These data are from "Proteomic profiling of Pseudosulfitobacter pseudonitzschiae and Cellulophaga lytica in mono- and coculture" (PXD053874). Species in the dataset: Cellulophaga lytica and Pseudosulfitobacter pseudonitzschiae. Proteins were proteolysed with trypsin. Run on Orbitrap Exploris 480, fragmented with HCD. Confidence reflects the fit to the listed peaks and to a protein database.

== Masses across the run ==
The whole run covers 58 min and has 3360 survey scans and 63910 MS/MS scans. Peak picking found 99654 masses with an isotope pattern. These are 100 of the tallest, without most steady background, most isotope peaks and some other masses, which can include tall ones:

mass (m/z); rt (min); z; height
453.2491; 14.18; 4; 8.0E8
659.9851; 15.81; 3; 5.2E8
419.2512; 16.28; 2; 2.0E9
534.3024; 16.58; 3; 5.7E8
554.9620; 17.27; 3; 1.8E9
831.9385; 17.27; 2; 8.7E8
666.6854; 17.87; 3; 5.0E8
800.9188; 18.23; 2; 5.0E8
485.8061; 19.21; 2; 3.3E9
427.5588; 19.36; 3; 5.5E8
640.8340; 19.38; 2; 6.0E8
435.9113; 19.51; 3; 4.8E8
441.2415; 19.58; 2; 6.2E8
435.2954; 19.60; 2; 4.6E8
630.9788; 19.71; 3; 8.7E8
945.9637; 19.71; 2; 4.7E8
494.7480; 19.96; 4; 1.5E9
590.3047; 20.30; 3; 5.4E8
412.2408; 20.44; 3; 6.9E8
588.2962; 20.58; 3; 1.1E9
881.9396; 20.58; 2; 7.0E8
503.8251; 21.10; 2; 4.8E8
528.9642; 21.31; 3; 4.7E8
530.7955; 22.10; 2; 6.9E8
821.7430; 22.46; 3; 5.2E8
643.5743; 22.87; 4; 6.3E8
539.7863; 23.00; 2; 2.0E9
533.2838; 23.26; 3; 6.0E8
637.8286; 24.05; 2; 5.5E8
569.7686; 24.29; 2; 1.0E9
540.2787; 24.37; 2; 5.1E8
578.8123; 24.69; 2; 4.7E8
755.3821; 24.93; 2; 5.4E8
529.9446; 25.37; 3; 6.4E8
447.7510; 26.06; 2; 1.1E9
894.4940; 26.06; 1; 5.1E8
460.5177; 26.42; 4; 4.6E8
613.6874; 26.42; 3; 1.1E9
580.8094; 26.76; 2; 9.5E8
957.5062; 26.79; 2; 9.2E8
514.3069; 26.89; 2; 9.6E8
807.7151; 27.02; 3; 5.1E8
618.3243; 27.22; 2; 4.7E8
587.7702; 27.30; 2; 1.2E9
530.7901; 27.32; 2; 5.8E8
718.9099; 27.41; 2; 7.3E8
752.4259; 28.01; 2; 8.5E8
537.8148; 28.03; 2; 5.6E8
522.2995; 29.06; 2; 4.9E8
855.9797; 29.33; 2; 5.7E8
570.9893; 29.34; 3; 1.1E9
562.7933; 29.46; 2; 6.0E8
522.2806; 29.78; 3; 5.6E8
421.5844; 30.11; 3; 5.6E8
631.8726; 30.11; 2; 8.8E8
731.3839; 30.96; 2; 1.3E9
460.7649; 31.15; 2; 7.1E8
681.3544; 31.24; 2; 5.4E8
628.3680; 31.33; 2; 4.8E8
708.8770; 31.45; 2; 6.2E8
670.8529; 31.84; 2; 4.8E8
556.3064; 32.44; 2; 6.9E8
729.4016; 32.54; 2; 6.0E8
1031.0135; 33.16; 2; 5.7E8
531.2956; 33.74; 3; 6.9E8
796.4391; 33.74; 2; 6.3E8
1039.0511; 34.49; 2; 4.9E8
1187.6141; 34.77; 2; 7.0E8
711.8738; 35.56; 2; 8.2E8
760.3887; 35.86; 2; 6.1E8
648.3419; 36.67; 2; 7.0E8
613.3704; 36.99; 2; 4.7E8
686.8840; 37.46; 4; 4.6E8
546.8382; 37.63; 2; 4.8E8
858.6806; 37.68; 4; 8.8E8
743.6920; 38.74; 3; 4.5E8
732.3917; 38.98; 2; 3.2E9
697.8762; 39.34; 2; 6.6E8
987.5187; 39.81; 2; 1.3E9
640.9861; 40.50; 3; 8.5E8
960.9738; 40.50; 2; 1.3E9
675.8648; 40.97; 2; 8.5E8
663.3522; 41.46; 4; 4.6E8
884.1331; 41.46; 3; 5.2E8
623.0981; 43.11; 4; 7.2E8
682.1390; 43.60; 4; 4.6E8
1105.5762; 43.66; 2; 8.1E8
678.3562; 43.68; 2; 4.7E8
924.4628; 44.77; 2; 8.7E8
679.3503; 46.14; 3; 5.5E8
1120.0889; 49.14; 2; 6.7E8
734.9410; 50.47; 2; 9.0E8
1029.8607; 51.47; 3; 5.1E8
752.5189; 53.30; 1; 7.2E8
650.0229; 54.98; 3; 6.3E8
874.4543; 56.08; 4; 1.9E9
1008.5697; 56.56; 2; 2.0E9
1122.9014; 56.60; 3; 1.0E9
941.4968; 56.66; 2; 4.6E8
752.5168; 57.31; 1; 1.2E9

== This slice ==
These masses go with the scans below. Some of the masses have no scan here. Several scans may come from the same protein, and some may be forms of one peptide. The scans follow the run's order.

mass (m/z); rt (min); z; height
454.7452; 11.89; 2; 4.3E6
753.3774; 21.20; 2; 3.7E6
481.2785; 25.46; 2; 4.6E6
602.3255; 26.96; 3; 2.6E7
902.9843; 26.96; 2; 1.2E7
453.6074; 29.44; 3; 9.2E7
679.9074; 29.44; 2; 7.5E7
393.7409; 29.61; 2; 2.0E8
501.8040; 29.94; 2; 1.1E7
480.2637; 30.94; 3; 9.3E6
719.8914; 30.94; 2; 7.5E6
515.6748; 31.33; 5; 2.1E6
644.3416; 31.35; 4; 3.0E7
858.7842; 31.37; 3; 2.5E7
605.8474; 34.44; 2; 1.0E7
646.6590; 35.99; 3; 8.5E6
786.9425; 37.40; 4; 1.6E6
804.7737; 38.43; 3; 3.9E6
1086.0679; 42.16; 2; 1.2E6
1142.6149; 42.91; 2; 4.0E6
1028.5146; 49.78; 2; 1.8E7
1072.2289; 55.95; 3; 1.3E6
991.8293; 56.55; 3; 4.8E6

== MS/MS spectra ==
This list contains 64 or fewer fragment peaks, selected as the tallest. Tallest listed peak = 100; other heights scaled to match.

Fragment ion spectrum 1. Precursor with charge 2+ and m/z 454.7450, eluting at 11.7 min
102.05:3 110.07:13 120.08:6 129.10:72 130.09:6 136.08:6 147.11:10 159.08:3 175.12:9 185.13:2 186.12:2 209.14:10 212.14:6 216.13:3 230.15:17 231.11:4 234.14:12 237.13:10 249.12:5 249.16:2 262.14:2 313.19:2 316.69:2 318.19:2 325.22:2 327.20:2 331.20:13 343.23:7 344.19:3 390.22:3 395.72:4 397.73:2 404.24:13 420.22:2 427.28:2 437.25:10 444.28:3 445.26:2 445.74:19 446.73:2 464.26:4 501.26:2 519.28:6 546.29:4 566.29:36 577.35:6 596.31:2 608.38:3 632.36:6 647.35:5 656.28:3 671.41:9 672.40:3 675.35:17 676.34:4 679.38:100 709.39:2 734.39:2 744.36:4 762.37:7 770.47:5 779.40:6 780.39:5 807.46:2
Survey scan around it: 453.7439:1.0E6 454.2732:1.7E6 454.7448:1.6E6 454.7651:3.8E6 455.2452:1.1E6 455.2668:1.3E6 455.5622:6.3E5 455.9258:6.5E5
Leading candidate: EFLEKDK
Confidence: low
Other possibilities: KNFSIGDK (very low)
More than one peptide fits the precursor and some of the fragments.
Explained peaks (top candidate): 102.05 is a1; 120.08 is immonium F; 129.10 is y1-18; 130.09 is y1-17; 147.11 is y1; 249.12 is a2; 262.14 is y2; 316.69 is y5^2+; 390.22 is y6^2+; 445.74 is p-18^2+; 519.28 is y4; 632.36 is y5; 647.35 is b5; 744.36 is b6-18; 762.37 is b6

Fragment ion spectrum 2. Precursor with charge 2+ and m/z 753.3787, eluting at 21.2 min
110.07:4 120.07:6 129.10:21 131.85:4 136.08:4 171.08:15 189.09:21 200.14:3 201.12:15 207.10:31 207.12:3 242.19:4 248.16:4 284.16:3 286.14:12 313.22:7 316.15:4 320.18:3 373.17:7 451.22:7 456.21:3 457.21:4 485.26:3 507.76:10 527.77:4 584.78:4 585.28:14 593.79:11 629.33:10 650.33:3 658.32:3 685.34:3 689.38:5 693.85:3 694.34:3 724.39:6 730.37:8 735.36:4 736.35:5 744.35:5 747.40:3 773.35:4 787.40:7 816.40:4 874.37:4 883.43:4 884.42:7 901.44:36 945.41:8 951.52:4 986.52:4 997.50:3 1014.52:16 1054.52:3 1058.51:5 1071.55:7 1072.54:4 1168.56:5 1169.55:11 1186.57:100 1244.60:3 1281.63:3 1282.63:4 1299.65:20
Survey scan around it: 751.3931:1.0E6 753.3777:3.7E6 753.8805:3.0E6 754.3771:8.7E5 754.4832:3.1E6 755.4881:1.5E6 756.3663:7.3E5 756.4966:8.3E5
Leading candidate: KIASNDTGNLGDIST
Confidence: very high
Other possibilities: nothing close
Source protein: Acetate--CoA ligase (Celly_1908, F0RCN4)
Explained peaks: 120.07 is y1; 189.09 is y2-18; 201.12 is int. IS; 207.10 is y2; 242.19 is b2; 286.14 is int. LGD; 313.22 is b3; 316.15 is int. DIS; 320.18 is y3; 373.17 is int. GDIS; 451.22 is b9^2+; 507.76 is b10^2+; 527.77 is b11-17^2+; 584.78 is b12-18^2+; 585.28 is b12-17^2+; 593.79 is b12^2+; 629.33 is b6; 650.33 is b13^2+; 685.34 is b14-17^2+; 693.85 is b14^2+; 730.37 is b7; 787.40 is b8; 883.43 is b9-18; 884.42 is b9-17; 901.44 is b9; 986.52 is a10; 997.50 is b10-17; 1014.52 is b10; 1054.52 is b11-17; 1071.55 is b11; 1168.56 is b12-18; 1169.55 is b12-17; 1186.57 is b12; 1281.63 is b13-18; 1282.63 is b13-17; 1299.65 is b13

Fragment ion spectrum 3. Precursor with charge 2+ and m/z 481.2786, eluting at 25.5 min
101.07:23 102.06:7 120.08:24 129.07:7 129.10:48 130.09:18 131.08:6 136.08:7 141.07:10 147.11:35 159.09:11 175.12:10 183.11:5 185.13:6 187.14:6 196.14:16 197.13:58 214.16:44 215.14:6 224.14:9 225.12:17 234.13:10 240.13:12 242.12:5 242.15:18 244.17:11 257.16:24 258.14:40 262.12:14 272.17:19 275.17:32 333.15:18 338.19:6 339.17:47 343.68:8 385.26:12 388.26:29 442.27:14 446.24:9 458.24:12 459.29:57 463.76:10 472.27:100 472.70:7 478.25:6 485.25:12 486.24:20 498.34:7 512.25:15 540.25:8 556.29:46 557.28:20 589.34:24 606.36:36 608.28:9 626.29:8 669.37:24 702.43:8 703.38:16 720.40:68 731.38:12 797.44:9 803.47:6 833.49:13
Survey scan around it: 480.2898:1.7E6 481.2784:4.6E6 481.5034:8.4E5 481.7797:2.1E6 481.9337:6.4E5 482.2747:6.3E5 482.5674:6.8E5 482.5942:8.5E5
Leading candidate: QLNFAIQK
Confidence: very high
Other possibilities: nothing close
Source protein: Smr domain-containing protein (Celly_0026, F0RFB9)
Explained peaks: 101.07 is a1; 120.08 is immonium F; 129.10 is y1-18; 130.09 is y1-17; 147.11 is y1; 185.13 is int. AI; 214.16 is a2; 224.14 is b2-18; 225.12 is b2-17; 234.13 is int. NF-28; 242.15 is b2; 257.16 is y2-18; 258.14 is y2-17; 262.12 is int. NF; 275.17 is y2; 333.15 is int. NFA; 338.19 is b3-18; 339.17 is b3-17; 388.26 is y3; 442.27 is y4-17; 446.24 is int. LNFA; 459.29 is y4; 472.27 is p-18^2+; 485.25 is b4-18; 486.24 is b4-17; 556.29 is b5-18; 557.28 is b5-17; 589.34 is y5-17; 606.36 is y5; 669.37 is b6-18; 703.38 is y6-17; 720.40 is y6; 797.44 is b7-18; 833.49 is y7

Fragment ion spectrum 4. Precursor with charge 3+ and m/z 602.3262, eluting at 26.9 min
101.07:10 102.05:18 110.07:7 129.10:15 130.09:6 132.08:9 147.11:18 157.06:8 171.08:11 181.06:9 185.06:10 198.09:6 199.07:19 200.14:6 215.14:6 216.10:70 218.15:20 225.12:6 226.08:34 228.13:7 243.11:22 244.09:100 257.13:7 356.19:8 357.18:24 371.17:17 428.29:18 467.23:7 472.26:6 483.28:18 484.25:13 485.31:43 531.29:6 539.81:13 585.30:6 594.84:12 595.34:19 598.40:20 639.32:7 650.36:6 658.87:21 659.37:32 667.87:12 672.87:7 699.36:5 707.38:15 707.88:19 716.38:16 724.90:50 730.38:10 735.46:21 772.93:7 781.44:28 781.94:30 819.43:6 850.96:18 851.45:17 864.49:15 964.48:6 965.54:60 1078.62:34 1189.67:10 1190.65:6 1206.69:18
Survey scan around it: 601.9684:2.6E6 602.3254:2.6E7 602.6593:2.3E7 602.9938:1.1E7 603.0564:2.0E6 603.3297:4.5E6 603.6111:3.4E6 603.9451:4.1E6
Leading candidate: NEINQQITEHIGPIAK
Confidence: very high
Other possibilities: nothing close
Source protein: Acetate--CoA ligase (Celly_1908, F0RCN4)
Explained peaks: 101.07 is immonium Q; 102.05 is immonium E; 110.07 is immonium H; 129.10 is y1-18; 130.09 is y1-17; 147.11 is y1; 200.14 is y2-18; 215.14 is int. IT; 216.10 is a2; 218.15 is y2; 226.08 is b2-18; 228.13 is int. IN; 243.11 is int. NQ; 244.09 is b2; 257.13 is int. QQ; 356.19 is int. INQ; 357.18 is b3; 371.17 is int. NQQ; 428.29 is y4; 483.28 is y9^2+; 484.25 is int. INQQ; 485.31 is y5; 539.81 is y10^2+; 594.84 is y11-18^2+; 595.34 is y11-17^2+; 598.40 is y6; 658.87 is y12-18^2+; 659.37 is y12-17^2+; 667.87 is y12^2+; 716.38 is y13-17^2+; 724.90 is y13^2+; 735.46 is y7; 772.93 is y14-17^2+; 781.44 is y14^2+; 781.94 is y14^2+ isotope; 864.49 is y8; 965.54 is y9; 1078.62 is y10; 1189.67 is y11-17; 1206.69 is y11

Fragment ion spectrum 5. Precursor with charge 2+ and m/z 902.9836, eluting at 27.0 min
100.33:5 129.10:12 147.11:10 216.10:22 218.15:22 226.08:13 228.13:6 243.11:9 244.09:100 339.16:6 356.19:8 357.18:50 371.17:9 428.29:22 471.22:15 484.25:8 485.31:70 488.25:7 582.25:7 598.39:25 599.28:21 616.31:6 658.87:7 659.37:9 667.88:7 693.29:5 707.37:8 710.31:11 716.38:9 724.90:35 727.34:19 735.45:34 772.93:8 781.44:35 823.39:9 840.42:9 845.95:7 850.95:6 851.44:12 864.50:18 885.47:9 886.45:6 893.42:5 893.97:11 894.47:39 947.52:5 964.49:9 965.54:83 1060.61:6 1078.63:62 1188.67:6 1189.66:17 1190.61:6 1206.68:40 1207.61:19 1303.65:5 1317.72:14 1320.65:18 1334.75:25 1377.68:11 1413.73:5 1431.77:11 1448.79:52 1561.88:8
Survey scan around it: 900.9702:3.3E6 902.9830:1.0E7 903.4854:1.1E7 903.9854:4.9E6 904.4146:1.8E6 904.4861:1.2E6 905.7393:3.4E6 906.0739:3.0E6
The same neutral mass as scan 4, at another charge and at about the same time. The peaks in common include scan 4's y7, y8, y9, y10, y11, y12^2+, y13^2+ and y14^2+.
Leading candidate: NEINQQITEHIGPIAK
Confidence: very high
Other possibilities: nothing close
Source protein: Acetate--CoA ligase (Celly_1908, F0RCN4)
Explained peaks: 129.10 is y1-18; 147.11 is y1; 216.10 is a2; 218.15 is y2; 226.08 is b2-18; 228.13 is int. IN; 243.11 is int. NQ; 244.09 is b2; 356.19 is int. INQ; 357.18 is b3; 371.17 is int. NQQ; 428.29 is y4; 471.22 is b4; 484.25 is int. INQQ; 485.31 is y5; 582.25 is b5-17; 598.39 is y6; 599.28 is b5; 658.87 is y12-18^2+; 659.37 is y12-17^2+; 667.88 is y12^2+; 710.31 is b6-17; 716.38 is y13-17^2+; 724.90 is y13^2+; 727.34 is b6; 735.45 is y7; 772.93 is y14-17^2+; 781.44 is y14^2+; 823.39 is b7-17; 840.42 is b7; 845.95 is y15^2+; 864.50 is y8; 893.97 is p-18^2+; 894.47 is p-17^2+; 965.54 is y9; 1060.61 is y10-18; 1078.63 is y10; 1188.67 is y11-18; 1189.66 is y11-17; 1206.68 is y11; 1317.72 is y12-17; 1320.65 is b11; 1334.75 is y12; 1377.68 is b12; 1431.77 is y13-17; 1448.79 is y13; 1561.88 is y14

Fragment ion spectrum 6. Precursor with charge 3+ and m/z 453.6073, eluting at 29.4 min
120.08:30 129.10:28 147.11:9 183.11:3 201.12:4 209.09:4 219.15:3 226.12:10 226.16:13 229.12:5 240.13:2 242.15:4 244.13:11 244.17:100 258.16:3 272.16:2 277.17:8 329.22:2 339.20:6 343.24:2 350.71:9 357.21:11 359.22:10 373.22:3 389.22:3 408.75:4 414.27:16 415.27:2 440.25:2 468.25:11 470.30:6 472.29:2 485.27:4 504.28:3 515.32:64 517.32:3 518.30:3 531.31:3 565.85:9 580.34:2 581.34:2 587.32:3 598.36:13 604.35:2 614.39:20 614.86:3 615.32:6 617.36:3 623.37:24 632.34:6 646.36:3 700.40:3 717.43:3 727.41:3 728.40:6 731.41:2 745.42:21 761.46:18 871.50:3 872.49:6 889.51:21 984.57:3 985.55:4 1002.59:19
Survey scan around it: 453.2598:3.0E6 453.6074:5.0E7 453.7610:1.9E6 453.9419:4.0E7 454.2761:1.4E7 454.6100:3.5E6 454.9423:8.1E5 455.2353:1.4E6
Leading candidate: LDKIQFVTGLPK
Confidence: very high
Other possibilities: nothing close
Source protein: Acetate--CoA ligase (Celly_1908, F0RCN4)
Explained peaks: 120.08 is immonium F; 129.10 is y1-18; 147.11 is y1; 201.12 is a2; 226.16 is y2-18; 229.12 is b2; 242.15 is int. IQ; 244.13 is int. DK; 244.17 is y2; 258.16 is y5^2+; 272.16 is int. TGL; 329.22 is a3; 339.20 is b3-18; 357.21 is b3; 373.22 is b6^2+; 389.22 is int. IQF; 414.27 is y4; 470.30 is b4; 485.27 is int. DKIQ; 515.32 is y5; 565.85 is y10^2+; 580.34 is b5-18; 581.34 is b5-17; 598.36 is b5; 614.39 is y6; 614.86 is y11-17^2+; 623.37 is y11^2+; 717.43 is a6; 727.41 is b6-18; 728.40 is b6-17; 745.42 is b6; 761.46 is y7; 871.50 is y8-18; 872.49 is y8-17; 889.51 is y8; 984.57 is b9-18; 985.55 is b9-17; 1002.59 is y9

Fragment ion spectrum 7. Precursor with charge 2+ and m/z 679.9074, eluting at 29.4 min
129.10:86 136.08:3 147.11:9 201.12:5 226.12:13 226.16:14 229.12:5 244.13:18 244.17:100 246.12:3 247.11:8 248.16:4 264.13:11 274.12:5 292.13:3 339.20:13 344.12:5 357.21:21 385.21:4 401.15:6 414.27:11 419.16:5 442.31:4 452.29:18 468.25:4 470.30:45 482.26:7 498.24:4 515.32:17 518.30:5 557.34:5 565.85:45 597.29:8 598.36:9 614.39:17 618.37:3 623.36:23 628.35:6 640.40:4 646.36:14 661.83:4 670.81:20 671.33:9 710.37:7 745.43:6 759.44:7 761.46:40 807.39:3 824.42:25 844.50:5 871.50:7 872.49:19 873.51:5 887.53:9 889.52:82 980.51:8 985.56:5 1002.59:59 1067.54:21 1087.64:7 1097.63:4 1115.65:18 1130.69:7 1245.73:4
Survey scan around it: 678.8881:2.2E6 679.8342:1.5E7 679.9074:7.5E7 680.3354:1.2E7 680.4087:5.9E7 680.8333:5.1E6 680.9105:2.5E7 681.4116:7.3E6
The same neutral mass as scan 6, at another charge and at about the same time. Recurring here: scan 6's y4, y5, y6, y7, y8, y9, y10^2+ and y11^2+.
Leading candidate: LDKIQFVTGLPK
Confidence: very high
Other possibilities: nothing close
Source protein: Acetate--CoA ligase (Celly_1908, F0RCN4)
Explained peaks: 129.10 is y1-18; 147.11 is y1; 201.12 is a2; 226.16 is y2-18; 229.12 is b2; 244.13 is int. DK; 244.17 is y2; 339.20 is b3-18; 357.21 is b3; 414.27 is y4; 442.31 is a4; 452.29 is b4-18; 470.30 is b4; 515.32 is y5; 557.34 is y10-17^2+; 565.85 is y10^2+; 598.36 is b5; 614.39 is y6; 623.36 is y11^2+; 745.43 is b6; 761.46 is y7; 844.50 is b7; 871.50 is y8-18; 872.49 is y8-17; 889.52 is y8; 1002.59 is y9; 1097.63 is b10-18; 1115.65 is b10; 1130.69 is y10; 1245.73 is y11
Probably mixed in: QYSGVNLDSFTK, charge 2, m/z 679.83; its peaks: 248.16 is y2; 292.13 is b2; 597.29 is y5; 710.37 is y6; 824.42 is y7; 980.51 is y9; 1067.54 is y10

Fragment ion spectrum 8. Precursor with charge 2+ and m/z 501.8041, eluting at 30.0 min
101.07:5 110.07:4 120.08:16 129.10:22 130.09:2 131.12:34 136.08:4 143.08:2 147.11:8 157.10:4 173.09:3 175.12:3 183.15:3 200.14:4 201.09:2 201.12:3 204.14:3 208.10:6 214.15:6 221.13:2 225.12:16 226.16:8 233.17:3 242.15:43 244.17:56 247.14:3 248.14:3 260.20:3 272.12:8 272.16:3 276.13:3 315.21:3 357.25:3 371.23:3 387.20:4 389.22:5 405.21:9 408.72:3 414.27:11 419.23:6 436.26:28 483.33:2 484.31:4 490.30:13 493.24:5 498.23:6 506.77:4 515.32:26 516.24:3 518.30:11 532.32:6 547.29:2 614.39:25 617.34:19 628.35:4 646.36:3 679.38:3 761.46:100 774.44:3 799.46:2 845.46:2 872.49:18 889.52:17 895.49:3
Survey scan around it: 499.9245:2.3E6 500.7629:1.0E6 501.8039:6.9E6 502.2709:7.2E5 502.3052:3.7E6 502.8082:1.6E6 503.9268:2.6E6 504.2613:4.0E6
Against scan 6, this peptide measures about 356.21 Da lighter. The peaks in common include that scan's y1, y2, y4, y5, y6, y7 and y8. Moved by the same mass: scan 6's b5 to 242.15 (b2 here), b6 to 389.22 (b3 here).
Leading candidate: IQFVTGLPK
Confidence: very high
Other possibilities: nothing close
Source protein: Acetate--CoA ligase (Celly_1908, F0RCN4)
Explained peaks: 101.07 is immonium Q; 120.08 is immonium F; 129.10 is y1-18; 130.09 is y1-17; 147.11 is y1; 201.12 is int. VT; 214.15 is a2; 225.12 is b2-17; 226.16 is y2-18; 242.15 is b2; 244.17 is y2; 247.14 is int. FV; 248.14 is int. QF-28; 272.16 is int. TGL; 276.13 is int. QF; 357.25 is y3; 371.23 is int. VTGL; 389.22 is b3; 405.21 is int. FVTG; 414.27 is y4; 436.26 is y8-18^2+; 515.32 is y5; 614.39 is y6; 628.35 is b6-18; 646.36 is b6; 761.46 is y7; 872.49 is y8-17; 889.52 is y8

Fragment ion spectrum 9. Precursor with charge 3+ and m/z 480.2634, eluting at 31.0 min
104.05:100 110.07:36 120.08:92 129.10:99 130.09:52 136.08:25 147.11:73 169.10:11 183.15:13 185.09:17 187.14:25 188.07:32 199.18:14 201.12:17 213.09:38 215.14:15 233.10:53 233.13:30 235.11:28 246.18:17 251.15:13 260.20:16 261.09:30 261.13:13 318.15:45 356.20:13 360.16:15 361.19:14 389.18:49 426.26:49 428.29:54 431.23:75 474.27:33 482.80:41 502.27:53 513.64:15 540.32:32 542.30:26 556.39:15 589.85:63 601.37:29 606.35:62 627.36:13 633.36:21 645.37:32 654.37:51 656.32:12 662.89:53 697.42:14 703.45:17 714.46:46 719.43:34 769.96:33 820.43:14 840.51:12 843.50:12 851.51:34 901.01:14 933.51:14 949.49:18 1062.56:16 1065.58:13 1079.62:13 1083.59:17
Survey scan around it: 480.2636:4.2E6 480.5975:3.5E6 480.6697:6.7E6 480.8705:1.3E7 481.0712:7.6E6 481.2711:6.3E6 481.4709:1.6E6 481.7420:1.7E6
Leading candidate: MEVDLHINQLVK
Confidence: very high
Other possibilities: nothing close
Source protein: Smr domain-containing protein (Celly_0026, F0RFB9)
Explained peaks: 104.05 is immonium M; 110.07 is immonium H; 129.10 is y1-18; 130.09 is y1-17; 147.11 is y1; 233.10 is a2; 246.18 is y2; 261.09 is b2; 360.16 is b3; 426.26 is y7^2+; 482.80 is y8^2+; 540.32 is y9^2+; 589.85 is y10^2+; 601.37 is y5; 645.37 is y11-18^2+; 654.37 is y11^2+; 697.42 is y6-17; 851.51 is y7; 1079.62 is y9
Probably mixed in: LPYGAPDFTLIKNEHFKPALK, charge 5, m/z 480.67; its peaks: 260.20 is y2; 428.29 is y4; 431.23 is b4; 502.27 is b5; 556.39 is y5; 703.45 is y6; 840.51 is y7; 1083.59 is y9

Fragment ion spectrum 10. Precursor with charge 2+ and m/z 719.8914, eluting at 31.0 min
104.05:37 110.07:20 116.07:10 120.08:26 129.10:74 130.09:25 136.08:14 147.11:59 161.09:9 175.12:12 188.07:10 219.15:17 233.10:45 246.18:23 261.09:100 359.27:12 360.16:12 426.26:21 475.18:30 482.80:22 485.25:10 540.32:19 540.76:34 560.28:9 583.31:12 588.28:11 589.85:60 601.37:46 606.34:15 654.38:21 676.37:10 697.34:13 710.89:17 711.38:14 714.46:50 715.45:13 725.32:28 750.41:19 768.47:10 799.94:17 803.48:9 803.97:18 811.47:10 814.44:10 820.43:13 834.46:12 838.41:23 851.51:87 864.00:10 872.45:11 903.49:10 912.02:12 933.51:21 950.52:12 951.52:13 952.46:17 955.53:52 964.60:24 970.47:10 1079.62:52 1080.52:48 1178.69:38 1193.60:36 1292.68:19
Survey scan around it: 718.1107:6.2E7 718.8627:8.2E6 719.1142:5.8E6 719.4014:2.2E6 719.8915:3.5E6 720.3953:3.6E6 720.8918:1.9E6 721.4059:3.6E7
Same neutral mass as scan 9, at another charge and at about the same time. Shared peaks include scan 9's y5, y7, y7^2+, y8^2+, y9, y9^2+, y10^2+ and y11^2+.
Leading candidate: MEVDLHINQLVK
Confidence: very high
Other possibilities: nothing close
Source protein: Smr domain-containing protein (Celly_0026, F0RFB9)
Explained peaks: 104.05 is immonium M; 110.07 is immonium H; 129.10 is y1-18; 130.09 is y1-17; 147.11 is y1; 233.10 is a2; 246.18 is y2; 261.09 is b2; 359.27 is y3; 360.16 is b3; 426.26 is y7^2+; 475.18 is b4; 482.80 is y8^2+; 540.32 is y9^2+; 540.76 is b9^2+; 560.28 is a5; 588.28 is b5; 589.85 is y10^2+; 601.37 is y5; 654.38 is y11^2+; 710.89 is p-18^2+; 711.38 is p-17^2+; 714.46 is y6; 725.32 is b6; 838.41 is b7; 851.51 is y7; 952.46 is b8; 964.60 is y8; 1079.62 is y9; 1080.52 is b9; 1178.69 is y10; 1193.60 is b10; 1292.68 is b11

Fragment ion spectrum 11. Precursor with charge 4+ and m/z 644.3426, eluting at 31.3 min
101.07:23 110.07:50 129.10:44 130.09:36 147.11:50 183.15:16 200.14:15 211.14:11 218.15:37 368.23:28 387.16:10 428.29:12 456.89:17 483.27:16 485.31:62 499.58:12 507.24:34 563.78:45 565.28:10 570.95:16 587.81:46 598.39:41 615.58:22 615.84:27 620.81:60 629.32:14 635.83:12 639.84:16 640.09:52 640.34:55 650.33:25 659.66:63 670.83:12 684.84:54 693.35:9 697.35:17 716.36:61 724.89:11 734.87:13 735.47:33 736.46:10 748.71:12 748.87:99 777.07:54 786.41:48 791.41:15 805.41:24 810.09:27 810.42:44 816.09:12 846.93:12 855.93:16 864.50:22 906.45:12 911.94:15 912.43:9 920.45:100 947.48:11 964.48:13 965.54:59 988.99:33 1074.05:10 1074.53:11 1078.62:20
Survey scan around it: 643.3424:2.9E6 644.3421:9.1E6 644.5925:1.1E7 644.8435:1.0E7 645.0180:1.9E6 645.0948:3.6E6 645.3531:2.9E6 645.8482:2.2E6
Against scan 4, this peptide measures about 769.38 Da heavier. Recurring here: scan 4's y2, y4, y5, y6, y8, y9, y9^2+ and y10.
Leading candidate: DRDNLRNEINQQITEHIGPIAK
Confidence: very high
Other possibilities: nothing close
Source protein: Acetate--CoA ligase (Celly_1908, F0RCN4)
Explained peaks: 101.07 is immonium Q; 110.07 is immonium H; 129.10 is y1-18; 130.09 is y1-17; 147.11 is y1; 183.15 is int. PI-28; 200.14 is y2-18; 211.14 is int. PI; 218.15 is y2; 368.23 is y7^2+; 387.16 is b3; 428.29 is y4; 456.89 is b11^3+; 483.27 is y9^2+; 485.31 is y5; 499.58 is b12^3+; 507.24 is b8^2+; 563.78 is b9^2+; 570.95 is b14^3+; 598.39 is y6; 615.58 is y21^4+; 615.84 is y21^4+ isotope; 620.81 is b10^2+; 639.84 is p-18^4+; 640.09 is p-17^4+; 640.34 is p-17^4+ isotope; 659.66 is b16^3+; 684.84 is b11^2+; 697.35 is b17^3+; 716.36 is b18^3+; 748.71 is b19^3+; 748.87 is b12^2+; 786.41 is b20^3+; 805.41 is b13^2+; 810.09 is b21^3+; 810.42 is b21^3+ isotope; 846.93 is b14-18^2+; 855.93 is b14^2+; 864.50 is y8; 911.94 is b15-17^2+; 920.45 is b15^2+; 965.54 is y9; 988.99 is b16^2+; 1078.62 is y10

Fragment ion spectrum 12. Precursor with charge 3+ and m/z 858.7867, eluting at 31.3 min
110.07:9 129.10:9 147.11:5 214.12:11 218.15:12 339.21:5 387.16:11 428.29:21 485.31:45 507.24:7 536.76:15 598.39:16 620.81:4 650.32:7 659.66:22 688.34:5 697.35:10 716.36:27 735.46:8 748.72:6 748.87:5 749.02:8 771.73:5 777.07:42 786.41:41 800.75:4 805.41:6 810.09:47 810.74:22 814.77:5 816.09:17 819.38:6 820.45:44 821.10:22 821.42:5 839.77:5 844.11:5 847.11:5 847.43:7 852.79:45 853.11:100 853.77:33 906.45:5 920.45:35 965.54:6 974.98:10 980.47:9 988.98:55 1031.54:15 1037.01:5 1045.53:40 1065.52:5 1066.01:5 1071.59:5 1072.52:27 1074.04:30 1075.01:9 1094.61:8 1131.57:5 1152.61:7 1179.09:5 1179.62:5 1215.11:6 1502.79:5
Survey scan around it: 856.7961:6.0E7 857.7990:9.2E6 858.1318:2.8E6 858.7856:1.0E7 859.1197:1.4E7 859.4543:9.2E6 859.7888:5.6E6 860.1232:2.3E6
The same neutral mass as scan 11, in a different charge state and at about the same time. The peaks in common include that scan's b15^2+, b16^2+, y1, y2, y4, y5, y6 and y9.
Leading candidate: DRDNLRNEINQQITEHIGPIAK
Confidence: very high
Other possibilities: nothing close
Source protein: Acetate--CoA ligase (Celly_1908, F0RCN4)
Explained peaks: 110.07 is immonium H; 129.10 is y1-18; 147.11 is y1; 218.15 is y2; 339.21 is int. GPIA; 387.16 is b3; 428.29 is y4; 485.31 is y5; 507.24 is b8^2+; 598.39 is y6; 620.81 is b10^2+; 735.46 is y7; 748.87 is b12^2+; 805.41 is b13^2+; 820.45 is y21^3+; 852.79 is p-18^3+; 853.11 is p-17^3+; 920.45 is b15^2+; 965.54 is y9; 980.47 is b16-17^2+; 988.98 is b16^2+; 1037.01 is b17-17^2+; 1045.53 is b17^2+; 1065.52 is b18-17^2+; 1074.04 is b18^2+; 1094.61 is y19^2+

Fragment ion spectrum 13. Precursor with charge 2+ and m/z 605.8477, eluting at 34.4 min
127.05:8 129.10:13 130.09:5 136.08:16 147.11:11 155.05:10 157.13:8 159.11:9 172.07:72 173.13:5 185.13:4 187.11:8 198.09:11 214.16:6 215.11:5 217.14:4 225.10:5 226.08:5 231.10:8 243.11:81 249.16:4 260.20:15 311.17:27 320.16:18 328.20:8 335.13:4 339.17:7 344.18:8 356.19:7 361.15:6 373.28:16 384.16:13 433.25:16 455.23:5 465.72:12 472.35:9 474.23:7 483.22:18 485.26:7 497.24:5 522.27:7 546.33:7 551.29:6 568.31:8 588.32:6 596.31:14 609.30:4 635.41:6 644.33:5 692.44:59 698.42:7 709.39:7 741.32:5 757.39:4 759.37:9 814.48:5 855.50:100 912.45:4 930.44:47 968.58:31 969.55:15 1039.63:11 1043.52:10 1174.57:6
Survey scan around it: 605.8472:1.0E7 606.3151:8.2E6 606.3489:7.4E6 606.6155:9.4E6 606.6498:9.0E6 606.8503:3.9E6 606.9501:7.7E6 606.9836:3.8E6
Leading candidate: GNALYGYVILK
Confidence: very high
Other possibilities: nothing close
Source protein: Acetate--CoA ligase (Celly_1908, F0RCN4)
Explained peaks: 129.10 is y1-18; 130.09 is y1-17; 136.08 is immonium Y; 147.11 is y1; 155.05 is b2-17; 157.13 is int. AL-28; 172.07 is b2; 185.13 is int. AL; 215.11 is a3; 225.10 is b3-18; 226.08 is b3-17; 243.11 is b3; 260.20 is y2; 320.16 is int. GYV; 328.20 is a4; 339.17 is b4-17; 356.19 is b4; 373.28 is y3; 384.16 is int. YGY; 433.25 is int. GYVI; 472.35 is y4; 483.22 is int. YGYV; 497.24 is int. LYGY; 635.41 is y5; 692.44 is y6; 855.50 is y7; 968.58 is y8; 1039.63 is y9
Probably mixed in: VSITELMLPSHSNFGGK, charge 3, m/z 606.32; its peaks: 187.11 is b2; 522.27 is y5; 609.30 is y6; 930.44 is y9; 1043.52 is y10; 1174.57 is y11

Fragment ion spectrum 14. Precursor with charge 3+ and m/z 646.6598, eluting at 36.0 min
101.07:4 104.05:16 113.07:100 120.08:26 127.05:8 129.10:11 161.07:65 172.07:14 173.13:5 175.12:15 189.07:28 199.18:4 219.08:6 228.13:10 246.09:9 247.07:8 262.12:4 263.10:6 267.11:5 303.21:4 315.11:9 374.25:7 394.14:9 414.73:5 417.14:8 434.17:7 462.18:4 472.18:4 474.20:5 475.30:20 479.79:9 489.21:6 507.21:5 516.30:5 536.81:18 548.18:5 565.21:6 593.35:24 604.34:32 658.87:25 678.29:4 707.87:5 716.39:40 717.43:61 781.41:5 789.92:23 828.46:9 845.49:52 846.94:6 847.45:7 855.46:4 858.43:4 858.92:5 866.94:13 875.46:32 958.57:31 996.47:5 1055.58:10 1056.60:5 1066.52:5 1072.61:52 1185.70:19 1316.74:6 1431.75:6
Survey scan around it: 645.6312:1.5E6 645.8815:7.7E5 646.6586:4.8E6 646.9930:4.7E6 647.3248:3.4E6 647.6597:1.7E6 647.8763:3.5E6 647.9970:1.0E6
Leading candidate: GMGNFDMLNLQLETAKR
Confidence: very high
Other possibilities: nothing close
Source protein: Smr domain-containing protein (Celly_0026, F0RFB9)
Explained peaks: 101.07 is immonium Q; 104.05 is immonium M; 120.08 is immonium F; 161.07 is a2; 172.07 is int. GN; 175.12 is y1; 189.07 is b2; 219.08 is int. DM-28; 228.13 is int. LN; 246.09 is b3; 247.07 is int. DM; 262.12 is int. NF; 303.21 is y2; 374.25 is y3; 394.14 is int. FDM; 414.73 is y7-17^2+; 434.17 is int. GNFD; 474.20 is int. DMLN; 475.30 is y4; 479.79 is y8^2+; 536.81 is y9^2+; 593.35 is y10^2+; 604.34 is y5; 658.87 is y11^2+; 707.87 is y12-17^2+; 716.39 is y12^2+; 717.43 is y6; 781.41 is y13-17^2+; 789.92 is y13^2+; 828.46 is y7-17; 845.49 is y7; 846.94 is y14^2+; 847.45 is y14^2+ isotope; 866.94 is y15-17^2+; 875.46 is y15^2+; 958.57 is y8; 1055.58 is y9-17; 1072.61 is y9; 1185.70 is y10; 1316.74 is y11

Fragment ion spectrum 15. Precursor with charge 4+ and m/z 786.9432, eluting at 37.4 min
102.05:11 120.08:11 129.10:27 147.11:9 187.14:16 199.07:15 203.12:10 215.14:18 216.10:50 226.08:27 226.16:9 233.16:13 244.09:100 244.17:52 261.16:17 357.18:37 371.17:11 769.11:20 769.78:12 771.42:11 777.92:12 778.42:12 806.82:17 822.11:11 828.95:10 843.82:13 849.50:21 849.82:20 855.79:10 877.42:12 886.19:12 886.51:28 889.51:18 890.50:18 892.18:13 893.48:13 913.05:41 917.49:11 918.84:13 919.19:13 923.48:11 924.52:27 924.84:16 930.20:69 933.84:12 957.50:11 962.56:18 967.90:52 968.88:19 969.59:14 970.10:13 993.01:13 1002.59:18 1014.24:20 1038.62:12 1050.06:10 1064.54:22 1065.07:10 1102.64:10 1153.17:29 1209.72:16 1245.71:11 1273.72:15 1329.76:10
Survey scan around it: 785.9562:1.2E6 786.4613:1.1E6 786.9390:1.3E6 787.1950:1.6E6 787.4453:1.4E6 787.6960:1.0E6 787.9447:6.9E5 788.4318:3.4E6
Relative to scan 4, this peptide measures about 1339.79 Da heavier. Shared peaks include that scan's b2, b3 and y1. Shifted by that mass, divided by the ion's charge: that scan's y9^2+ to 1153.17 (y21^2+ here), y10^2+ to 1209.72 (y22^2+ here).
Leading candidate: NEINQQITEHIGPIAKLDKIQFVTGLPK
Confidence: very high
Other possibilities: nothing close
Source protein: Acetate--CoA ligase (Celly_1908, F0RCN4)
Explained peaks: 102.05 is immonium E; 120.08 is immonium F; 129.10 is y1-18; 147.11 is y1; 187.14 is int. IT-28; 215.14 is int. IT; 216.10 is a2; 226.08 is b2-18; 226.16 is y2-18; 244.09 is b2; 244.17 is y2; 357.18 is b3; 371.17 is int. NQQ; 769.11 is y21^3+; 806.82 is y22^3+; 849.50 is y23^3+; 889.51 is y8; 892.18 is y24^3+; 913.05 is y17^2+; 923.48 is b8-18; 930.20 is y25^3+; 967.90 is y26^3+; 969.59 is y18^2+; 1002.59 is y9; 1102.64 is y20^2+; 1153.17 is y21^2+; 1209.72 is y22^2+; 1245.71 is y11; 1273.72 is y23^2+

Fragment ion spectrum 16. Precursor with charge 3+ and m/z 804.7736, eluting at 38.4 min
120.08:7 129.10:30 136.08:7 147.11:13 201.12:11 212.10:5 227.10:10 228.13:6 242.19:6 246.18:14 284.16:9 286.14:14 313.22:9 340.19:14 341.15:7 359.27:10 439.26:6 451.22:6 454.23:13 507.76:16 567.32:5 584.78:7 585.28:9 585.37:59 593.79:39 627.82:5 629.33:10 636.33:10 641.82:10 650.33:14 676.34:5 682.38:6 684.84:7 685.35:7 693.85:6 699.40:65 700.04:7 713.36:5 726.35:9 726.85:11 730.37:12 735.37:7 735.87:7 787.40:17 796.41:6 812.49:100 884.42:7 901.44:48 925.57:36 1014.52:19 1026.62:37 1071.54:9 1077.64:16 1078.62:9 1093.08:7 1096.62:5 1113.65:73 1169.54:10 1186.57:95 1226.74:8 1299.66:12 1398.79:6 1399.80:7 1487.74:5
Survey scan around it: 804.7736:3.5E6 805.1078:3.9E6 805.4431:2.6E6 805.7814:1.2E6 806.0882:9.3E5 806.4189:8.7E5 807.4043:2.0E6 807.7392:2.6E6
Compared with scan 2, this peptide measures about 906.56 Da heavier. The peaks in common include scan 2's b10, b10^2+, b11, b12, b12^2+, b13, b13^2+ and b14^2+. Shifted by that mass: that scan's y1 to 1026.62 (y9 here), y2 to 1113.65 (y10 here), y3 to 1226.74 (y11 here).
Leading candidate: KIASNDTGNLGDISTLLNPEIVK
Confidence: very high
Other possibilities: nothing close
Source protein: Acetate--CoA ligase (Celly_1908, F0RCN4)
Explained peaks: 129.10 is y1-18; 147.11 is y1; 201.12 is int. IS; 212.10 is int. NP; 227.10 is int. PE; 228.13 is int. NL; 242.19 is b2; 246.18 is y2; 286.14 is int. LGD; 313.22 is b3; 340.19 is int. PEI; 341.15 is int. NPE; 359.27 is y3; 439.26 is int. PEIV; 451.22 is b9^2+; 454.23 is int. LNPE; 507.76 is b10^2+; 584.78 is b12-18^2+; 585.28 is b12-17^2+; 593.79 is b12^2+; 629.33 is b6; 641.82 is b13-17^2+; 650.33 is b13^2+; 682.38 is y6-17; 684.84 is b14-18^2+; 685.35 is b14-18^2+ isotope; 693.85 is b14^2+; 699.40 is y6; 730.37 is b7; 787.40 is b8; 812.49 is y7; 901.44 is b9; 925.57 is y8; 1014.52 is b10; 1026.62 is y9; 1071.54 is b11; 1096.62 is y10-17; 1113.65 is y10; 1169.54 is b12-17; 1186.57 is b12; 1226.74 is y11; 1299.66 is b13; 1398.79 is y13; 1399.80 is y13 isotope; 1487.74 is b15

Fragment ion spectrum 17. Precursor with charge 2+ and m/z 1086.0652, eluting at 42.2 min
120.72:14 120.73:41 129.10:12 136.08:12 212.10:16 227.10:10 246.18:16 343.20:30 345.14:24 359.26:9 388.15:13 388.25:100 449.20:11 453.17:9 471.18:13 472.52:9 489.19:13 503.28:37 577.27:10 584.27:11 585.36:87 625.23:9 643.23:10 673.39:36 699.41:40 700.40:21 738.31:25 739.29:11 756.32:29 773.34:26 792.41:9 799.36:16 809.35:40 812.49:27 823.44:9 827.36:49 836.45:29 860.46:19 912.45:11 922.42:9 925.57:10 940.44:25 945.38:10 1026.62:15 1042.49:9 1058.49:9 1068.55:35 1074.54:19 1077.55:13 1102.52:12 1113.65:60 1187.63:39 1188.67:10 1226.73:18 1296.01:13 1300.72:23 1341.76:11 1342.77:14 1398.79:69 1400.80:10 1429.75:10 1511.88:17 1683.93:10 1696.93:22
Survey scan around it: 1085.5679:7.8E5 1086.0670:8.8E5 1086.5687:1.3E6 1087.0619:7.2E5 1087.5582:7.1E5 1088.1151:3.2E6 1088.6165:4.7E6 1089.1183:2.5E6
Relative to scan 16, the neutral mass is about 241.18 Da lighter. Recurring here: that scan's y3, y6, y7, y8, y9, y10, y11 and y13. Moved by the same mass: that scan's b6 to 388.15 (b4 here), b7 to 489.19 (b5 here), b10 to 773.34 (b8 here), b12 to 945.38 (b10 here), b13 to 1058.49 (b11 here).
Leading candidate: ASNDTGNLGDISTLLNPEIVK
Confidence: very high
Other possibilities: nothing close
Source protein: Acetate--CoA ligase (Celly_1908, F0RCN4)
Explained peaks: 129.10 is y1-18; 246.18 is y2; 359.26 is y3; 388.15 is b4; 471.18 is b5-18; 489.19 is b5; 585.36 is y5; 643.23 is b7-17; 699.41 is y6; 756.32 is b8-17; 773.34 is b8; 812.49 is y7; 925.57 is y8; 945.38 is b10; 1026.62 is y9; 1058.49 is b11; 1077.55 is p-17^2+; 1113.65 is y10; 1226.73 is y11; 1341.76 is y12; 1398.79 is y13; 1511.88 is y14

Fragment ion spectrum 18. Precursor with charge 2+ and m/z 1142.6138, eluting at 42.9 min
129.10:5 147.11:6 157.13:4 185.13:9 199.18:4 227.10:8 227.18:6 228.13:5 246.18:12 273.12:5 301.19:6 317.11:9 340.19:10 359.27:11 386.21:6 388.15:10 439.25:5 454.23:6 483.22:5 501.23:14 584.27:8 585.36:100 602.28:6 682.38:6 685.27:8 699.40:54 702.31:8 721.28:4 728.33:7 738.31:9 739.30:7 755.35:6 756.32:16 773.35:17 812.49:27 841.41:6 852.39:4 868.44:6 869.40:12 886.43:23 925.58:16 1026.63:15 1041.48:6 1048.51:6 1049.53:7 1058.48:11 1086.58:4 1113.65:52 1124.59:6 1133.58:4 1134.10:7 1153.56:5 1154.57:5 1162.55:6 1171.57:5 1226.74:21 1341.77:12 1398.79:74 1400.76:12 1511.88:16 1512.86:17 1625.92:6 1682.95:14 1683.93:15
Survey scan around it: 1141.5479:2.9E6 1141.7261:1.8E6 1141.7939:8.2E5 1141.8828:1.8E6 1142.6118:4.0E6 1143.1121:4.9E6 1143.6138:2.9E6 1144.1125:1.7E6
Compared with scan 17, this peptide measures about 113.10 Da heavier. Recurring here: that scan's y7, y8, y9, y10, y11, y12, y13 and y14. Shifted by that mass: scan 17's b4 to 501.23 (b5 here), b5 to 602.28 (b6 here), b8 to 886.43 (b9 here), b10 to 1058.48 (b11 here), b11 to 1171.57 (b12 here).
Leading candidate: IASNDTGNLGDISTLLNPEIVK
Confidence: very high
Other possibilities: nothing close
Source protein: Acetate--CoA ligase (Celly_1908, F0RCN4)
Explained peaks: 129.10 is y1-18; 147.11 is y1; 157.13 is a2; 185.13 is b2; 199.18 is int. LL-28; 227.10 is int. PE; 227.18 is int. LL; 228.13 is int. NL; 246.18 is y2; 273.12 is int. ASN; 340.19 is int. PEI; 359.27 is y3; 386.21 is b4; 388.15 is int. ASND; 439.25 is int. PEIV; 454.23 is int. LNPE; 483.22 is b5-18; 501.23 is b5; 584.27 is b6-18; 585.36 is y5; 602.28 is b6; 682.38 is y6-17; 699.40 is y6; 755.35 is b8-18; 756.32 is b8-17; 773.35 is b8; 812.49 is y7; 869.40 is b9-17; 886.43 is b9; 925.58 is y8; 1026.63 is y9; 1058.48 is b11; 1113.65 is y10; 1134.10 is p-17^2+; 1153.56 is b12-18; 1154.57 is b12-18 isotope; 1171.57 is b12; 1226.74 is y11; 1341.77 is y12; 1398.79 is y13; 1511.88 is y14; 1625.92 is y15; 1682.95 is y16

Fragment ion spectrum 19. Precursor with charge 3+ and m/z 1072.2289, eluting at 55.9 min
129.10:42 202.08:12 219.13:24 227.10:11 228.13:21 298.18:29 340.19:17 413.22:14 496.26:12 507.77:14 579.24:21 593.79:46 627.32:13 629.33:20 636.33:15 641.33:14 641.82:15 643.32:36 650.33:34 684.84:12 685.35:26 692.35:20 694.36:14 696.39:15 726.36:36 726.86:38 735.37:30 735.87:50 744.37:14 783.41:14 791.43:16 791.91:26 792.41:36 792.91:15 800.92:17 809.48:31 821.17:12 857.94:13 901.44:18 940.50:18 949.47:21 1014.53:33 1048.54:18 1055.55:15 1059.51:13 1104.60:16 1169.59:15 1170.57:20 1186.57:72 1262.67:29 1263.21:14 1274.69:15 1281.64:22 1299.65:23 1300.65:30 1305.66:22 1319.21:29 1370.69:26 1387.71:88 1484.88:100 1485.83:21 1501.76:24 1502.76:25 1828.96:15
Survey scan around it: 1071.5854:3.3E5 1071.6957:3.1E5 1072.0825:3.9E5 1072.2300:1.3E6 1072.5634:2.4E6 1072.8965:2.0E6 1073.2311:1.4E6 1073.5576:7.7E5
Against scan 16, this peptide measures about 802.37 Da heavier. Shared peaks include that scan's b6, b9, b10, b10^2+, b12, b12^2+, b13 and b13^2+. Moved by the same mass: that scan's y1 to 949.47 (y8 here), y2 to 1048.54 (y9 here), y6 to 1501.76 (y13 here), y9 to 1828.96 (y16 here).
Leading candidate: KIASNDTGNLGDISTLLNPEIVKEIMDNSL
Confidence: high
Other possibilities: nothing close
Source protein: Acetate--CoA ligase (Celly_1908, F0RCN4)
Explained peaks: 202.08 is int. SN; 219.13 is y2; 227.10 is int. PE; 228.13 is int. NL; 507.77 is b10^2+; 579.24 is y5; 593.79 is b12^2+; 629.33 is b6; 641.33 is b13-18^2+; 641.82 is b13-17^2+; 650.33 is b13^2+; 684.84 is b14-18^2+; 685.35 is y12-18^2+; 694.36 is y12^2+; 735.37 is b15-18^2+; 735.87 is b15-17^2+; 744.37 is b15^2+; 791.91 is b16-18^2+; 792.41 is b16-17^2+; 800.92 is b16^2+; 901.44 is b9; 949.47 is y8; 1014.53 is b10; 1048.54 is y9; 1186.57 is b12; 1281.64 is b13-18; 1299.65 is b13; 1300.65 is b13 isotope; 1370.69 is y12-17; 1387.71 is y12; 1501.76 is y13; 1502.76 is y13 isotope; 1828.96 is y16

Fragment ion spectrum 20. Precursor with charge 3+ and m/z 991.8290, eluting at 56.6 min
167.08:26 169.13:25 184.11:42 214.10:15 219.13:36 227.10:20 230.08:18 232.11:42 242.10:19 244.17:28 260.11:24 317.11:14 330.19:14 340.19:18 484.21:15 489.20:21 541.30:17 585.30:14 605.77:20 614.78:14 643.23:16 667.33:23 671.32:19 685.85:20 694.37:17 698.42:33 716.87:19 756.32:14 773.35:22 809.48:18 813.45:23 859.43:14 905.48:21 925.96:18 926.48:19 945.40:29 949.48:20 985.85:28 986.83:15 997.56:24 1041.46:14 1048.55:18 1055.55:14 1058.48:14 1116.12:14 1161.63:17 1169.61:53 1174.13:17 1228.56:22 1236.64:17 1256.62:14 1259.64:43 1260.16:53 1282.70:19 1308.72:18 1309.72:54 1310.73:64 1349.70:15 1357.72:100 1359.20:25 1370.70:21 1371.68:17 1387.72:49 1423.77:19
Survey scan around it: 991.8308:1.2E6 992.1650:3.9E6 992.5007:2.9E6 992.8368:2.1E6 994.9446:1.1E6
Against scan 19, this peptide measures about 241.20 Da lighter. Recurring here: that scan's y2, y8, y9, y12 and y12^2+.
Leading candidate: ASNDTGNLGDISTLLNPEIVKEIMDNSL
Confidence: high
Other possibilities: nothing close
Source protein: Acetate--CoA ligase (Celly_1908, F0RCN4)
Explained peaks: 219.13 is y2; 317.11 is int. SND; 340.19 is int. PEI; 489.20 is b5; 643.23 is b7-17; 685.85 is y12-17^2+; 694.37 is y12^2+; 756.32 is b8-17; 773.35 is b8; 945.40 is b10; 949.48 is y8; 985.85 is p-18^3+; 1041.46 is b11-17; 1048.55 is y9; 1058.48 is b11; 1161.63 is y10; 1228.56 is b13-18; 1370.70 is y12-17; 1387.72 is y12

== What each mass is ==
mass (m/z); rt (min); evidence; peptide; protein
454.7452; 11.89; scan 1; EFLEKDK (uncertain); -
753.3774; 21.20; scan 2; KIASNDTGNLGDIST; Acetate--CoA ligase (F0RCN4)
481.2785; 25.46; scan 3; QLNFAIQK; Smr domain-containing protein (F0RFB9)
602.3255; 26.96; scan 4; NEINQQITEHIGPIAK; Acetate--CoA ligase (F0RCN4)
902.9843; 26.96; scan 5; NEINQQITEHIGPIAK; Acetate--CoA ligase (F0RCN4)
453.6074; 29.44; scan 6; LDKIQFVTGLPK; Acetate--CoA ligase (F0RCN4)
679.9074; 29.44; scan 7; LDKIQFVTGLPK; Acetate--CoA ligase (F0RCN4)
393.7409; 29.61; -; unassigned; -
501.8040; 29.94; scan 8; IQFVTGLPK; Acetate--CoA ligase (F0RCN4)
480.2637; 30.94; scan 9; MEVDLHINQLVK; Smr domain-containing protein (F0RFB9)
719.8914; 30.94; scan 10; MEVDLHINQLVK; Smr domain-containing protein (F0RFB9)
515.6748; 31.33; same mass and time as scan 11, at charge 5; DRDNLRNEINQQITEHIGPIAK; Acetate--CoA ligase (F0RCN4)
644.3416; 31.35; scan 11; DRDNLRNEINQQITEHIGPIAK; Acetate--CoA ligase (F0RCN4)
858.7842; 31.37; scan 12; DRDNLRNEINQQITEHIGPIAK; Acetate--CoA ligase (F0RCN4)
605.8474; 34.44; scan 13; GNALYGYVILK; Acetate--CoA ligase (F0RCN4)
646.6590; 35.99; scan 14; GMGNFDMLNLQLETAKR; Smr domain-containing protein (F0RFB9)
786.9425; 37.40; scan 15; NEINQQITEHIGPIAKLDKIQFVTGLPK; Acetate--CoA ligase (F0RCN4)
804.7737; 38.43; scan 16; KIASNDTGNLGDISTLLNPEIVK; Acetate--CoA ligase (F0RCN4)
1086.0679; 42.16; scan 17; ASNDTGNLGDISTLLNPEIVK; Acetate--CoA ligase (F0RCN4)
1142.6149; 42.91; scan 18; IASNDTGNLGDISTLLNPEIVK; Acetate--CoA ligase (F0RCN4)
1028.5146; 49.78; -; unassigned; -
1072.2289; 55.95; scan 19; KIASNDTGNLGDISTLLNPEIVKEIMDNSL; Acetate--CoA ligase (F0RCN4)
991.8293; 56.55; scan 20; ASNDTGNLGDISTLLNPEIVKEIMDNSL; Acetate--CoA ligase (F0RCN4)

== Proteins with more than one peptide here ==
- Scans 2, 4, 5, 6, 7, 8, 11, 12, 13, 15, 16, 17, 18, 19 and 20: 12 peptides of Acetate--CoA ligase (Celly_1908, F0RCN4). These scans cover residues 543-553, 560-593 and 606-635 of its 635 residues.
- Scans 3, 9, 10 and 14: 3 peptides of Smr domain-containing protein (Celly_0026, F0RFB9). These scans cover residues 90-101 and 105-129 of its 181 residues.